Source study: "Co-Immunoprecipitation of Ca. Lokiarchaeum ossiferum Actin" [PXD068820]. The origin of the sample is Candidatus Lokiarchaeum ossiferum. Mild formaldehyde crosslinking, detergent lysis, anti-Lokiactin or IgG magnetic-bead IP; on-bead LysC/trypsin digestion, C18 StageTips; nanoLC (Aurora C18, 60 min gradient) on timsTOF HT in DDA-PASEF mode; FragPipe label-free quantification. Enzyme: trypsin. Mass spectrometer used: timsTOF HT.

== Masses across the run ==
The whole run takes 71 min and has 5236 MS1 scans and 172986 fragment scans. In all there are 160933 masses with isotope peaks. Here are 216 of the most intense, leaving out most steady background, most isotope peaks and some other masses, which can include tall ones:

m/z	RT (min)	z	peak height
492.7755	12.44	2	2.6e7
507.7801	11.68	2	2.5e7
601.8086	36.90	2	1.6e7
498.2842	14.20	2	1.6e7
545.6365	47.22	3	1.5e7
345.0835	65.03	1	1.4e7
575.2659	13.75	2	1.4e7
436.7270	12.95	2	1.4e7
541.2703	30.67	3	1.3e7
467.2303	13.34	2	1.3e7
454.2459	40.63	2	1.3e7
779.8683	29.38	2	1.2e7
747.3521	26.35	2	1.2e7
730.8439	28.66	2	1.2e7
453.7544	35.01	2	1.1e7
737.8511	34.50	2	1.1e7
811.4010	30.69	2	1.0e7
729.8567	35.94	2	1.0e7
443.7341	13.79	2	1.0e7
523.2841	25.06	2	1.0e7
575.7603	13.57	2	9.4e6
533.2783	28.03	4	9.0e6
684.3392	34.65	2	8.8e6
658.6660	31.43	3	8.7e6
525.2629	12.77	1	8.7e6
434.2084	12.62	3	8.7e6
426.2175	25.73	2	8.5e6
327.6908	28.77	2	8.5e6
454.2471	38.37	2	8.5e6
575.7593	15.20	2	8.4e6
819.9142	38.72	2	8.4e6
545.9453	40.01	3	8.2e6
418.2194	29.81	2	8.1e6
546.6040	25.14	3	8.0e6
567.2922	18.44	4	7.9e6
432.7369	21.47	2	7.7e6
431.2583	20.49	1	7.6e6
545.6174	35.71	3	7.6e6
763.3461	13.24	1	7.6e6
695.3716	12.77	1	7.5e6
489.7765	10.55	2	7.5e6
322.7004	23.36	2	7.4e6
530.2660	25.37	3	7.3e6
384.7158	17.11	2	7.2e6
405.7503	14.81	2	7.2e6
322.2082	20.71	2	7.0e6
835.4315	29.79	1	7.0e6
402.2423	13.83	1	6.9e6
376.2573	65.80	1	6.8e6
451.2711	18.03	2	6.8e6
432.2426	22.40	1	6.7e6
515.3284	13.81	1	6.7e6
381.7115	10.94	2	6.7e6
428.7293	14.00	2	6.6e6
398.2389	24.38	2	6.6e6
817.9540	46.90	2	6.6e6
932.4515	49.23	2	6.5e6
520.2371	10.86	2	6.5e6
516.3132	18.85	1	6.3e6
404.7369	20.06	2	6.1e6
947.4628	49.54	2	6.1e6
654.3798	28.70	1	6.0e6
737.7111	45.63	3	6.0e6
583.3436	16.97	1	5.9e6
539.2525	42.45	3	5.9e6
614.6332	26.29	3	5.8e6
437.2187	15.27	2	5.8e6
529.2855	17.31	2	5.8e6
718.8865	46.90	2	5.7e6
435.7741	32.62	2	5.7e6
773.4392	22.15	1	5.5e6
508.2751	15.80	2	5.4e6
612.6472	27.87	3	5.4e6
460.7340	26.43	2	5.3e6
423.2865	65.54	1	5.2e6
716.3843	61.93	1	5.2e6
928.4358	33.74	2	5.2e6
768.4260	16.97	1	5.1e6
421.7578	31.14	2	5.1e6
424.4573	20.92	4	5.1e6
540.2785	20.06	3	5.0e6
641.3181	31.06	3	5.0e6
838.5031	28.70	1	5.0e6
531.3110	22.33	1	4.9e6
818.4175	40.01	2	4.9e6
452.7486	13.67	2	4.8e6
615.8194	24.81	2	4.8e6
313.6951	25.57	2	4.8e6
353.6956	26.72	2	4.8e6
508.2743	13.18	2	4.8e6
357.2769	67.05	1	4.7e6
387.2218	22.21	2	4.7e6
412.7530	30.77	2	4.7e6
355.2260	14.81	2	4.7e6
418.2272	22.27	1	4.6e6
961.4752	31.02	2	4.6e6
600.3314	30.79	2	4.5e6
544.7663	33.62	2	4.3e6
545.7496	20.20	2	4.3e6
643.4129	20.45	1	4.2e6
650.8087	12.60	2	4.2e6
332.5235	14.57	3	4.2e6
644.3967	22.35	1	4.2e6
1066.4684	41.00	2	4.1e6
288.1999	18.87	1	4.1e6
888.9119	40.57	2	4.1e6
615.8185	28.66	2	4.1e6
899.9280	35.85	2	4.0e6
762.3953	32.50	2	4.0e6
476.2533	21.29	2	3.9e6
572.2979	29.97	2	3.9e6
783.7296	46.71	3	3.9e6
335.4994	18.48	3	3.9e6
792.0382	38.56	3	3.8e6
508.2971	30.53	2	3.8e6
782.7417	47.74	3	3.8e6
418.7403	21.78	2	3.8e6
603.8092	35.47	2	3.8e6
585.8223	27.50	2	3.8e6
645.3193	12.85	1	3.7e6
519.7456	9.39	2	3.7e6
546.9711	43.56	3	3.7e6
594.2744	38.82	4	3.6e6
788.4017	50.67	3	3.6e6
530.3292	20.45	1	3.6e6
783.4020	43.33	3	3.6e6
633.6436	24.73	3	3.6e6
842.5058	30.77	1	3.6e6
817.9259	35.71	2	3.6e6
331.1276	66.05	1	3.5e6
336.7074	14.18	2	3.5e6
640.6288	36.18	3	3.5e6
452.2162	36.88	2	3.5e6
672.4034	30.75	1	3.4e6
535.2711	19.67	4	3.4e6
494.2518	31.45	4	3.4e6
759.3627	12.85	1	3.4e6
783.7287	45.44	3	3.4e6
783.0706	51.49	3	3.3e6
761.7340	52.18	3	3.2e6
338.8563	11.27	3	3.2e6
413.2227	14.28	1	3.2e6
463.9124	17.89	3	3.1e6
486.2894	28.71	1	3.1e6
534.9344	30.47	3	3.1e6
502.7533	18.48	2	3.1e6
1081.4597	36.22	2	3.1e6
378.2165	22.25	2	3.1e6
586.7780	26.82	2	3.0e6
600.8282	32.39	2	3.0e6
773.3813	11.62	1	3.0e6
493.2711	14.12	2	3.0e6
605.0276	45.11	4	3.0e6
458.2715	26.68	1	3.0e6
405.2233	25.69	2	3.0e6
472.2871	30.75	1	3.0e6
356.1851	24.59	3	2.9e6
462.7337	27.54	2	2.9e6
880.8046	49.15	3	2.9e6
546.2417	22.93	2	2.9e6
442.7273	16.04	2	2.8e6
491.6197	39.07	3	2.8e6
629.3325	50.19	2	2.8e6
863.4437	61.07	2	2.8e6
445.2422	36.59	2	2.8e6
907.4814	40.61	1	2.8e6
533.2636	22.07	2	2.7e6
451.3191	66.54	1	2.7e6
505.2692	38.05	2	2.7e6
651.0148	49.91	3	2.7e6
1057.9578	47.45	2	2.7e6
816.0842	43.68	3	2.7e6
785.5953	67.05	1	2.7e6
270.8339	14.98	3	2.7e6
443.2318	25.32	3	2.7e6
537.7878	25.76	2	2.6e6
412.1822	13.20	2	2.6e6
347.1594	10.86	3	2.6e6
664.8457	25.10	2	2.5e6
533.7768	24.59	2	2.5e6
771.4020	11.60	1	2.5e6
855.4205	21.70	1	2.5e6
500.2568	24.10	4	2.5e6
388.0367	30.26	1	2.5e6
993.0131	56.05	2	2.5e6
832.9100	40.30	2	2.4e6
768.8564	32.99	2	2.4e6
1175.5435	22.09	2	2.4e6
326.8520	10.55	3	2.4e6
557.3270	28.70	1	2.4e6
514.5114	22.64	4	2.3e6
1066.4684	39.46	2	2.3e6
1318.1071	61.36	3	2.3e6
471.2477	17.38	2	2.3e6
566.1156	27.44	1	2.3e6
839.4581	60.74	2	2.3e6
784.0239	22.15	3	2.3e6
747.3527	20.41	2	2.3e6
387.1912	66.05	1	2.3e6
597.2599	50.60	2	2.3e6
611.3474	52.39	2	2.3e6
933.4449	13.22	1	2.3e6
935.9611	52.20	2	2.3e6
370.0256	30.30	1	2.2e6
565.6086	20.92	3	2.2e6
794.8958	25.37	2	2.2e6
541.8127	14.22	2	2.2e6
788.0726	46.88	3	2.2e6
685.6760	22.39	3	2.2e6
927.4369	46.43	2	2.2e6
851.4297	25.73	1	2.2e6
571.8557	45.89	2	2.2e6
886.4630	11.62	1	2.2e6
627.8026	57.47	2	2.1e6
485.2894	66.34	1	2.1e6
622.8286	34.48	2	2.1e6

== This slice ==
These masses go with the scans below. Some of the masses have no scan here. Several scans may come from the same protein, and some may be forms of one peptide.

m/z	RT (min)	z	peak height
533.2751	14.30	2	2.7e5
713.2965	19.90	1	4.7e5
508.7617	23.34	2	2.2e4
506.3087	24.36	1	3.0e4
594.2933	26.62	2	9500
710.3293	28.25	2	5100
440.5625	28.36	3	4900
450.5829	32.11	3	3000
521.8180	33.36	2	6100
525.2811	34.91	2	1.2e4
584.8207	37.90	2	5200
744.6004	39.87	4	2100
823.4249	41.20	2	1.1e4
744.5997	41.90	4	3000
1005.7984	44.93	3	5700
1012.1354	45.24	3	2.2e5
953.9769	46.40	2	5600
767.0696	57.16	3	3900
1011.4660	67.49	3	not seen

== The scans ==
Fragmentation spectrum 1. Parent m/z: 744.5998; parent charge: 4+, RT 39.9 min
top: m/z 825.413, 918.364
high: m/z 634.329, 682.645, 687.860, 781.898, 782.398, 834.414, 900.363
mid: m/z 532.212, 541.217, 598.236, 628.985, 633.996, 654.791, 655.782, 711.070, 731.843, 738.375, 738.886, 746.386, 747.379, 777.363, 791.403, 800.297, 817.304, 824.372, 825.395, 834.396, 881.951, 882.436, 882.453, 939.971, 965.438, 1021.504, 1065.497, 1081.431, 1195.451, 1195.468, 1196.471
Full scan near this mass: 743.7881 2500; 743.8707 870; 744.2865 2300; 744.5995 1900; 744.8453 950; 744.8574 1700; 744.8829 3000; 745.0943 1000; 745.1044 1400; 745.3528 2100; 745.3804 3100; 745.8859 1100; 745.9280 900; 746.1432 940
Fragment annotation:
mz,ion
687.860,y12-H2O 2+
738.375,y13-H2O 2+
747.379,y13 2+
781.898,y14-H2O 2+
782.398,y14-H2O 2+ isotope
825.413,y15-H2O 2+
834.414,y15 2+
881.951,y16-H2O 2+
882.436,y16-NH3 2+
882.453,y16-H2O 2+ isotope
918.364,b9
1065.497,y9
1081.431,b10
1195.468,b11
Assignment: TPQNSADCTYNLSSTLTLTSTQYNSHK, probability 0.90

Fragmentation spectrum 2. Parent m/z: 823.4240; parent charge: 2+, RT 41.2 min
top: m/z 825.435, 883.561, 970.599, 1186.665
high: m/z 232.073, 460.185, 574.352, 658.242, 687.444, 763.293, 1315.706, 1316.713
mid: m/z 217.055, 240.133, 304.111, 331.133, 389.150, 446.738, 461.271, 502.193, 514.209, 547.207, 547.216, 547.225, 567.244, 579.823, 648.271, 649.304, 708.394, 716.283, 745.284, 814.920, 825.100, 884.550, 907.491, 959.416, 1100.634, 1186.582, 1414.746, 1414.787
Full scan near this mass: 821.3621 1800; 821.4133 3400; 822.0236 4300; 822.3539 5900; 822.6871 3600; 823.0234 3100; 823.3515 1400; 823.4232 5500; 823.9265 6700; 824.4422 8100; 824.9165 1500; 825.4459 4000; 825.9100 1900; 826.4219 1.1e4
Fragment annotation:
mz,ion
232.073,b2
304.111,internal SES
389.150,internal C[Carbamidomethyl]VE
460.185,b4
461.271,y4
547.216,b5
574.352,y5
658.242,b6-H2O
687.444,y6
745.284,b7-H2O
763.293,b7
814.920,p-NH3 2+
883.561,y8
959.416,b9
970.599,y9
1186.665,y11
1315.706,y12
1316.713,y12 isotope
1414.787,y13
Assignment: AC[Carbamidomethyl]VESESPVILQVSK, probability 0.99
Source protein: Fructose-bisphosphate aldolase class 2 (NEF87_000622, A0ABY6HN82)

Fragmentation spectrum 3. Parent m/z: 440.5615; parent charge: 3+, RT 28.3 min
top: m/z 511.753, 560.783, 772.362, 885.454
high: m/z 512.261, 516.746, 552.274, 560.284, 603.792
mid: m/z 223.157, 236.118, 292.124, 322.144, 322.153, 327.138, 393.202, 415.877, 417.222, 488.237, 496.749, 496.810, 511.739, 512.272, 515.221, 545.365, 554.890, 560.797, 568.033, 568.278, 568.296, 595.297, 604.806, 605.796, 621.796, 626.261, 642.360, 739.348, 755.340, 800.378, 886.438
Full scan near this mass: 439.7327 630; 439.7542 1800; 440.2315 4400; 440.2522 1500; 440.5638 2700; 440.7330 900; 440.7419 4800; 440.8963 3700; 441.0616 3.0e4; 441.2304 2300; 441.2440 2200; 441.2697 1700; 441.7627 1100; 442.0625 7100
Fragment annotation:
mz,ion
417.222,b4-H2O
511.753,y8 2+
552.274,y4
560.284,y9 2+
560.783,y9 2+ isotope
595.297,y10-NH3 2+
603.792,y10 2+
755.340,y6-NH3
772.362,y6
885.454,y7
Assignment: LSPHLGYYNQK, probability 0.99
Source protein: Chaperone protein HtpG (NEF87_004719, A0ABY6I159)

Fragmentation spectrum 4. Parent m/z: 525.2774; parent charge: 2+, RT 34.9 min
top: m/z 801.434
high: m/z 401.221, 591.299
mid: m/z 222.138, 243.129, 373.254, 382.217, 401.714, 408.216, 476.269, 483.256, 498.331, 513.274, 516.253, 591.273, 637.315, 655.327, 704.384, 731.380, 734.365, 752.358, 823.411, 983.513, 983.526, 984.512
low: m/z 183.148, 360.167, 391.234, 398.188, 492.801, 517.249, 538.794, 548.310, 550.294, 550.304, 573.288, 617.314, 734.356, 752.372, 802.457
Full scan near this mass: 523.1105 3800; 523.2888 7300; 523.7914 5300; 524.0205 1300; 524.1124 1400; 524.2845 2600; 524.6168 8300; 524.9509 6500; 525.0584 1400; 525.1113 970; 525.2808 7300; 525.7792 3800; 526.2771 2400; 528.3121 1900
Fragment annotation:
mz,ion
401.221,y7 2+
476.269,y4
573.288,y5-H2O
591.299,y5
655.327,internal PIDVTE
704.384,y6
801.434,y7
Assignment: FTPIDVTEK, probability 0.98
Source protein: Chaperone protein HtpG (NEF87_004719, A0ABY6I159)

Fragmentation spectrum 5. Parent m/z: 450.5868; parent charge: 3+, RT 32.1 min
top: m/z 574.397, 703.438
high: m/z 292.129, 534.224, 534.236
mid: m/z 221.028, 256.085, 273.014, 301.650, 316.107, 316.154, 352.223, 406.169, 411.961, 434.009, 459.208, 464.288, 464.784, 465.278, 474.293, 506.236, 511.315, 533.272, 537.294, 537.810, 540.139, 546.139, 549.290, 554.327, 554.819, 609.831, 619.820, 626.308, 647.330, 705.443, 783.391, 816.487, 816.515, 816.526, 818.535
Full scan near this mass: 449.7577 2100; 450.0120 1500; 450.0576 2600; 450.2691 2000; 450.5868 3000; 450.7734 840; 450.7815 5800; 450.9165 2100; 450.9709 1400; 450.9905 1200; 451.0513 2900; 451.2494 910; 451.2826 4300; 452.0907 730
Fragment annotation:
mz,ion
316.154,internal ESV
352.223,y6 2+
406.169,b3
464.288,y8-NH3 2+
506.236,a4
533.272,internal QYQI
534.236,b4
554.327,y9 2+
574.397,y5
609.831,y10-NH3 2+
703.438,y6
816.515,y7
Assignment: NQYQIESVIKK, probability 0.98
Source protein: Chaperone protein HtpG (NEF87_004719, A0ABY6I159)

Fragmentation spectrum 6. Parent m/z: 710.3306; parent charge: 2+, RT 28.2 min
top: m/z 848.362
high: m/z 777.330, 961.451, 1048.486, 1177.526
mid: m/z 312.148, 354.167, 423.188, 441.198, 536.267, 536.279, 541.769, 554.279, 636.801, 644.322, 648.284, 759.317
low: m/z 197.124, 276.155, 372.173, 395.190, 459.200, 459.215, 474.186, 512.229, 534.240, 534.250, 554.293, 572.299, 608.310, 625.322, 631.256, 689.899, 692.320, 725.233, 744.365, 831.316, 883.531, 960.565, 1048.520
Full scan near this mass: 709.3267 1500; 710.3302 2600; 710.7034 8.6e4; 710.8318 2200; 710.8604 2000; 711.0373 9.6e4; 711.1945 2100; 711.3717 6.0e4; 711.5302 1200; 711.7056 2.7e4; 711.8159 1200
Fragment annotation:
mz,ion
276.155,y2
354.167,b3-H2O
372.173,b3
441.198,b4-H2O
459.215,b4
534.240,y4
554.279,b5-H2O
572.299,b5
625.322,b6-H2O
631.256,y5-NH3
636.801,y11-H2O 2+
648.284,y5
759.317,y6-H2O
777.330,y6
848.362,y7
961.451,y8
1048.486,y9
1177.526,y10
Assignment: ELESLAENEEEK, probability 0.99
Source protein: Chaperone protein HtpG (NEF87_004719, A0ABY6I159)

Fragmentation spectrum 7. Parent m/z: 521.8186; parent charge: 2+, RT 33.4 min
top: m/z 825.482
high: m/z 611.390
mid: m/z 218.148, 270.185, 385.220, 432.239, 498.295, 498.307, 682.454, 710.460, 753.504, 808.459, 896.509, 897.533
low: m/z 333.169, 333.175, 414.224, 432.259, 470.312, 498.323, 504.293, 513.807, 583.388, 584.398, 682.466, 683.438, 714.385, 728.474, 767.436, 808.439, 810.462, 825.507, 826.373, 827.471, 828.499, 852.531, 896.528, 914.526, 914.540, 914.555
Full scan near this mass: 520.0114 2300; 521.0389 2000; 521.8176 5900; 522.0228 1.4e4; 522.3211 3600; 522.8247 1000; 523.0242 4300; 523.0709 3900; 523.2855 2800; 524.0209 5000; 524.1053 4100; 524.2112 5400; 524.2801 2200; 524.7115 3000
Fragment annotation:
mz,ion
218.148,y2
333.175,y3
385.220,b3
432.239,y4
470.312,a4
498.307,b4
611.390,b5
682.466,a6
710.460,b6
808.459,b7-NH3
825.482,b7
896.528,b8
Assignment: RIDIIVDAK, probability 0.99
Source protein: Chaperone protein HtpG (NEF87_004719, A0ABY6I159)

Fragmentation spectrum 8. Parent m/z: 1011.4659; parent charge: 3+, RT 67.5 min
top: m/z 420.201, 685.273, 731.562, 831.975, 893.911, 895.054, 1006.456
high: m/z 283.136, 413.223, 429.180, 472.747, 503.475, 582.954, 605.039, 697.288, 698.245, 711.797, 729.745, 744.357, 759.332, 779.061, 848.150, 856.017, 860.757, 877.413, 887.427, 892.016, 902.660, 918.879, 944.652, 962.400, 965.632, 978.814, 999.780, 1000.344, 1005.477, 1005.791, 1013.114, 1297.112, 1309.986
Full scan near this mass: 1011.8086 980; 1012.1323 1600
Fragment annotation:
mz,ion
697.288,b7-NH3
759.332,y6-NH3
877.413,y7
1005.477,p-H2O 3+
1005.791,p-NH3 3+
Assignment: TPQNSADC[Carbamidomethyl]TYNLSSTLTLTSTQYNSHK, probability 0.60

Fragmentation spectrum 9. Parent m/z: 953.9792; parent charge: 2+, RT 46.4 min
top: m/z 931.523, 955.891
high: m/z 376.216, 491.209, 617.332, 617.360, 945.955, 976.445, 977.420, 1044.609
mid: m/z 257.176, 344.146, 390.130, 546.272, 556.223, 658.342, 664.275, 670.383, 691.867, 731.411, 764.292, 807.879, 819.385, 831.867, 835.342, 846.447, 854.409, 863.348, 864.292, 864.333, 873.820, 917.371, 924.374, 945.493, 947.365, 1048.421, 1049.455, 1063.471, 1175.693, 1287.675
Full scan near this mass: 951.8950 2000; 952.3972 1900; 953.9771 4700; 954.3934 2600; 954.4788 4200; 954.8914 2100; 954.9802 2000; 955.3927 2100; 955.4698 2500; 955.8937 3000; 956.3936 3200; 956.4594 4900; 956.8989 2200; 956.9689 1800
Fragment annotation:
mz,ion
344.146,b3
376.216,y3
491.209,b4
617.360,y5
863.348,b7
931.523,y8
976.445,b8
1044.609,y9
1063.471,b9
1287.675,y11
Assignment: VDEFEDQLSNIQITQK, probability 0.99
Source protein: DNA-directed RNA polymerase subunit Rpo3 (rpo3, A0ABY6HYW1)

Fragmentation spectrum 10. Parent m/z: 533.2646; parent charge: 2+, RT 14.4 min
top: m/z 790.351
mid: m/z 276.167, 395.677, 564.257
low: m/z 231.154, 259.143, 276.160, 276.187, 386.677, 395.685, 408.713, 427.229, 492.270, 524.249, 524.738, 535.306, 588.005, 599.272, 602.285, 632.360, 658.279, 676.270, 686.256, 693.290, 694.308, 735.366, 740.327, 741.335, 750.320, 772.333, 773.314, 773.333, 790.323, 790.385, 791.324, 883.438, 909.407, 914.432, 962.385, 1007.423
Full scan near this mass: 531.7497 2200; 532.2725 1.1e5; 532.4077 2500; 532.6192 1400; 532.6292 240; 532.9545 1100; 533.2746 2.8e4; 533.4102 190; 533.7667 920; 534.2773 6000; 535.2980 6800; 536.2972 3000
Fragment annotation:
mz,ion
259.143,b2-NH3
276.167,b2
386.677,b6-H2O 2+
395.677,y6 2+
395.685,b6 2+
524.249,p-H2O 2+
524.738,p-NH3 2+
564.257,y4
676.270,y5-NH3
693.290,y5
772.333,b6-H2O
773.314,y6-NH3
773.333,b6-NH3
790.351,b6
Assignment: FKPEQC[Carbamidomethyl]TR, probability 0.98
Source protein: Fructose-bisphosphate aldolase class 2 (NEF87_000622, A0ABY6HN82)

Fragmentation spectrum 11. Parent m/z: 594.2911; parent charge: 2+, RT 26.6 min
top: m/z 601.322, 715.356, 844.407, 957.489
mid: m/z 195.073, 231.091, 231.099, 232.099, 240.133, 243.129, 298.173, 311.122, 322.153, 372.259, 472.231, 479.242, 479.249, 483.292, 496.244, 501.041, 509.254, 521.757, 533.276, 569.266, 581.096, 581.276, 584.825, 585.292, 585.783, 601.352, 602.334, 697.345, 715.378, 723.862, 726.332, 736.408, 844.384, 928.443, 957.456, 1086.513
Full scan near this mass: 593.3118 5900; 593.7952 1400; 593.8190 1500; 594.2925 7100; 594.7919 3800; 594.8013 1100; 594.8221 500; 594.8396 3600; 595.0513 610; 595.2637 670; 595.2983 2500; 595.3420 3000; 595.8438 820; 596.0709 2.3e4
Fragment annotation:
mz,ion
231.099,b2
479.249,y8 2+
569.266,b5-H2O
585.292,p-H2O 2+
585.783,p-NH3 2+
601.322,y5
697.345,y6-H2O
715.356,y6
844.407,y7
957.489,y8
Assignment: TEIENPDLEK, probability 0.99
Source protein: Chaperone protein HtpG (NEF87_004719, A0ABY6I159)

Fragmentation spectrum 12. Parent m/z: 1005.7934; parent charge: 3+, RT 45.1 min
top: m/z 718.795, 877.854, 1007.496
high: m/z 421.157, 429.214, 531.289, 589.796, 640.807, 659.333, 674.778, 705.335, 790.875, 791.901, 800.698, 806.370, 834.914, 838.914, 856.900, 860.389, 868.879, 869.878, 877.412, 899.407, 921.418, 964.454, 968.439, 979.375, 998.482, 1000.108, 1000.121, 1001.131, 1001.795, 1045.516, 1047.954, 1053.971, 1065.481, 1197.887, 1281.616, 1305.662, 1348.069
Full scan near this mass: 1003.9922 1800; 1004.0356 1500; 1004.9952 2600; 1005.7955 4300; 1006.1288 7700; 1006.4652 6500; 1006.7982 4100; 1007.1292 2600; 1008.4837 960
Fragment annotation:
mz,ion
589.796,y10 2+
860.389,y7-NH3
877.412,y7
964.454,y8
1000.121,p-NH3 3+
1065.481,y9
Assignment: TPQN[Ammonia-loss]SADC[Carbamidomethyl]TYNLSSTLTLTSTQYNSHK, probability 0.15; else TPQNSADC[Carbamidomethyl]TYN[Ammonia-loss]LSSTLTLTSTQYNSHK, probability 0.15; else TPQ[Ammonia-loss]NSADC[Carbamidomethyl]TYNLSSTLTLTSTQYNSHK, probability 0.05
The doubt is over which residue is modified.

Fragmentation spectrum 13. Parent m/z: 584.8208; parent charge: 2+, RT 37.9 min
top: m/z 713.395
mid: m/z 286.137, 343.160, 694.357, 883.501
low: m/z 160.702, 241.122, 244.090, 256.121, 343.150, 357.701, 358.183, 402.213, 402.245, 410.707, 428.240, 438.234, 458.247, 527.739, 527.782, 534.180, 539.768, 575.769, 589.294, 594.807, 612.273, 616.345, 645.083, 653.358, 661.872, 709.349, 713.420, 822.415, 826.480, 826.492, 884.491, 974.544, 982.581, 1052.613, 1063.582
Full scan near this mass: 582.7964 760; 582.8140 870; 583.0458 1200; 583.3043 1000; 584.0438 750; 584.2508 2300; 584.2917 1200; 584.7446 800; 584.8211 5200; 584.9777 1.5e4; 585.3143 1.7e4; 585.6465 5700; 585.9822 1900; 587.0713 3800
Fragment annotation:
mz,ion
286.137,b3
343.160,b4
438.234,b5-H2O
616.345,y5
713.395,y6
826.480,y7
883.501,y8
982.581,y9
Assignment: DAVGIPEAQLR, probability 0.99
Source protein: Fructose-bisphosphate aldolase class 2 (NEF87_000622, A0ABY6HN82)

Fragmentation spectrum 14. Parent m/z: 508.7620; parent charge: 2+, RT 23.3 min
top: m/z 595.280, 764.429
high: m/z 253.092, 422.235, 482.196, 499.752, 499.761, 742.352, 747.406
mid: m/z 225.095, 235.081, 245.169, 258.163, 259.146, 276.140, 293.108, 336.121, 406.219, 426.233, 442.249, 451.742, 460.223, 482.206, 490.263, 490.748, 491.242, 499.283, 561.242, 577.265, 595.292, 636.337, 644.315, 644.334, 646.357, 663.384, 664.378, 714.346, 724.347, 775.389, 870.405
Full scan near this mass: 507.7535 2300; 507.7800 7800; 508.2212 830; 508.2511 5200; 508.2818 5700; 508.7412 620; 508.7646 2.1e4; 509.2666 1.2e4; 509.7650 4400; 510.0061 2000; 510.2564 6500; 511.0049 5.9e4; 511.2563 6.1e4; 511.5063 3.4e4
Fragment annotation:
mz,ion
225.095,a2
235.081,b2-H2O
253.092,b2
422.235,y3
442.249,y7-H2O 2+
482.196,b4
490.263,internal TQLF
499.752,p-H2O 2+
577.265,b5-H2O
595.280,b5
646.357,y5-NH3
663.384,y5
724.347,b6-H2O
742.352,b6
747.406,y6-NH3
764.429,y6
870.405,b7
Assignment: DHTQLFQK, probability 0.99
Source protein: DNA-directed RNA polymerase subunit Rpo3 (rpo3, A0ABY6HYW1)

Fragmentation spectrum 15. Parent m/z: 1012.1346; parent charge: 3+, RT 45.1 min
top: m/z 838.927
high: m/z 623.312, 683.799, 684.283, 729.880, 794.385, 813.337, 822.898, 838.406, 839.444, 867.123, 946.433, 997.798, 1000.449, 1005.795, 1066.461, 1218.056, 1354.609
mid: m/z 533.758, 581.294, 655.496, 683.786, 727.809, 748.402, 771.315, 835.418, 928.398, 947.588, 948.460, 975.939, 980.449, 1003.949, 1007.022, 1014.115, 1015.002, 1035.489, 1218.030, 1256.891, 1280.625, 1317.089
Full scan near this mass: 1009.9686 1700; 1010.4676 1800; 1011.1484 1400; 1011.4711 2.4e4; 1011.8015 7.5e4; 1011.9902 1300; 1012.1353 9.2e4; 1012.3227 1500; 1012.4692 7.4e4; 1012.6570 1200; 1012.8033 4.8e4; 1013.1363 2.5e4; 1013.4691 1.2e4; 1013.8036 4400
Fragment annotation:
mz,ion
948.460,y17 2+
1066.461,y9
1218.056,y21 2+
1280.625,y11
1354.609,y24 2+
Assignment: TPQN[Deamidated]SADC[Carbamidomethyl]TYNLSSTLTLTSTQYN[Deamidated]SHK, probability 0.15; else TPQNSADC[Carbamidomethyl]TYN[Deamidated]LSSTLTLTSTQYNSHK as its M+1 isotope, probability 0.10; else TPQN[Deamidated]SADC[Carbamidomethyl]TYNLSSTLTLTSTQ[Deamidated]YNSHK, probability 0.10

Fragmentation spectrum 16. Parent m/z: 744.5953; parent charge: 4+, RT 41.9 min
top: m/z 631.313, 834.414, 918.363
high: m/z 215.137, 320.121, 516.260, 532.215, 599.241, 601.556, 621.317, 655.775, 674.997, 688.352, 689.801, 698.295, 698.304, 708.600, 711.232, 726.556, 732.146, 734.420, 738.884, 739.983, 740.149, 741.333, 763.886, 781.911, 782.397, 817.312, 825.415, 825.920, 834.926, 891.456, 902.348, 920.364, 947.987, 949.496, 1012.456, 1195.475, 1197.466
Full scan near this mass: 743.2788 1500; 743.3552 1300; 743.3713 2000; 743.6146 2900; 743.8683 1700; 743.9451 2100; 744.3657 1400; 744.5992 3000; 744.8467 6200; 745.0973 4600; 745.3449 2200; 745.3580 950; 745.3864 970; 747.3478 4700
The same precursor as scan 1, but 2 min later. Shared peaks include scan 1's b9, b11 and y15 2+.
Fragment annotation:
mz,ion
631.313,y11-H2O 2+
688.352,y12-NH3 2+
738.884,y13-NH3 2+
782.397,y14-NH3 2+
817.312,b8
825.415,y15-H2O 2+
825.920,y15-H2O 2+ isotope
834.414,y15 2+
918.363,b9
947.987,y17 2+
1195.475,b11
Assignment: TPQNSADCTYNLSSTLTLTSTQYNSHK, probability 0.60

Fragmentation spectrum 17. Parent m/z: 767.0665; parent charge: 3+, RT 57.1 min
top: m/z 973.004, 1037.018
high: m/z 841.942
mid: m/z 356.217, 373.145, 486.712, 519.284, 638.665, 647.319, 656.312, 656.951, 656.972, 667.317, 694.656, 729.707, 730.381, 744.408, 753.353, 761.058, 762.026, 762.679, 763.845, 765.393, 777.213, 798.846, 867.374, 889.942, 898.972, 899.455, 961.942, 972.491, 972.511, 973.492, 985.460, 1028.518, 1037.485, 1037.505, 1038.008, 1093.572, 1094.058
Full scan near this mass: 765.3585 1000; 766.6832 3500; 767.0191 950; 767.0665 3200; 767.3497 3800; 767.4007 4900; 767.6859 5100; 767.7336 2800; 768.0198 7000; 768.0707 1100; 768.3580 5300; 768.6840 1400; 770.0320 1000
Fragment annotation:
mz,ion
356.217,b3
647.319,internal PDHPTV
761.058,p-H2O 3+
841.942,y15 2+
889.942,y16-H2O 2+
898.972,y16 2+
972.491,y17 2+
1028.518,y18-NH3 2+
1037.018,y18 2+
1093.572,y19 2+
Assignment: ILEFNPDHPTVQGLVELYSK, probability 0.90
Source protein: Chaperone protein HtpG (NEF87_004719, A0ABY6I159)

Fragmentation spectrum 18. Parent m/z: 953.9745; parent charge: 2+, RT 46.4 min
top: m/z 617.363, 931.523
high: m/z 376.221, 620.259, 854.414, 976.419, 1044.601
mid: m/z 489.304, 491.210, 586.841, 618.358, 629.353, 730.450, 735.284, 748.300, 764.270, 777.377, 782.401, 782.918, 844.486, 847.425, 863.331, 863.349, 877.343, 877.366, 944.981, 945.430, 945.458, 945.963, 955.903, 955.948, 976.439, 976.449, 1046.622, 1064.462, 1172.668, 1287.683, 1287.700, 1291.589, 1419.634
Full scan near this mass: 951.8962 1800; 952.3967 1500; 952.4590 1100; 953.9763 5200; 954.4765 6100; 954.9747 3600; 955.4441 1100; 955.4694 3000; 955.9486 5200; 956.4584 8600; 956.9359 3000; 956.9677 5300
Same precursor as scan 9 and at about the same time. The peaks in common include scan 9's b4, b7, y3, y5, y8, y9 and y11.
Fragment annotation:
mz,ion
376.221,y3
489.304,y4
491.210,b4
586.841,y10 2+
617.363,y5
620.259,b5
730.450,y6
735.284,b6
782.401,y13 2+
844.486,y7
863.349,b7
931.523,y8
944.981,p-H2O 2+
945.458,p-NH3 2+
945.963,p-NH3 2+ isotope
976.419,b8
1044.601,y9
1172.668,y10
1287.683,y11
Assignment: VDEFEDQLSNIQITQK, probability 0.99
Source protein: DNA-directed RNA polymerase subunit Rpo3 (rpo3, A0ABY6HYW1)

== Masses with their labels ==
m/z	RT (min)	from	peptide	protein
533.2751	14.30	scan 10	FKPEQC[Carbamidomethyl]TR	Fructose-bisphosphate aldolase class 2 (A0ABY6HN82)
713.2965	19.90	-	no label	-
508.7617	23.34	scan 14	DHTQLFQK	rpo3
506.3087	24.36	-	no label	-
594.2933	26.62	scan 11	TEIENPDLEK	Chaperone protein HtpG (A0ABY6I159)
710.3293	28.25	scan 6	ELESLAENEEEK	Chaperone protein HtpG (A0ABY6I159)
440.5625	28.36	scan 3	LSPHLGYYNQK	Chaperone protein HtpG (A0ABY6I159)
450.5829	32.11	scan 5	NQYQIESVIKK	Chaperone protein HtpG (A0ABY6I159)
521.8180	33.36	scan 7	RIDIIVDAK	Chaperone protein HtpG (A0ABY6I159)
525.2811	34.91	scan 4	FTPIDVTEK	Chaperone protein HtpG (A0ABY6I159)
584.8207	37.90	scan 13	DAVGIPEAQLR	Fructose-bisphosphate aldolase class 2 (A0ABY6HN82)
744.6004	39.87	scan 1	TPQNSADCTYNLSSTLTLTSTQYNSHK	-
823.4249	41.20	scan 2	AC[Carbamidomethyl]VESESPVILQVSK	Fructose-bisphosphate aldolase class 2 (A0ABY6HN82)
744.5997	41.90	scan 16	TPQNSADCTYNLSSTLTLTSTQYNSHK (uncertain)	-
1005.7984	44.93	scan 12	TPQN[Ammonia-loss]SADC[Carbamidomethyl]TYNLSSTLTLTSTQYNSHK (only a guess)	-
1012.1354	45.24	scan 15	TPQN[Deamidated]SADC[Carbamidomethyl]TYNLSSTLTLTSTQYN[Deamidated]SHK (only a guess)	-
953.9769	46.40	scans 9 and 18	VDEFEDQLSNIQITQK	rpo3
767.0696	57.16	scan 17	ILEFNPDHPTVQGLVELYSK	Chaperone protein HtpG (A0ABY6I159)
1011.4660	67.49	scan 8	TPQNSADC[Carbamidomethyl]TYNLSSTLTLTSTQYNSHK (uncertain)	-

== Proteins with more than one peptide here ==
- Scans 2, 10 and 13: 3 peptides of Fructose-bisphosphate aldolase class 2 (NEF87_000622, A0ABY6HN82). These scans cover residues 43-57, 199-206 and 259-269 of its 337 residues.
- Scans 3, 4, 5, 6, 7, 11 and 17: 7 peptides of Chaperone protein HtpG (NEF87_004719, A0ABY6I159). These scans cover residues 54-72, 194-204, 404-415, 487-497, 536-544 and 638-657 of its 751 residues.
- Scans 9, 14 and 18: 2 peptides of DNA-directed RNA polymerase subunit Rpo3 (rpo3, A0ABY6HYW1). These scans cover residues 223-230 and 296-311 of its 318 residues.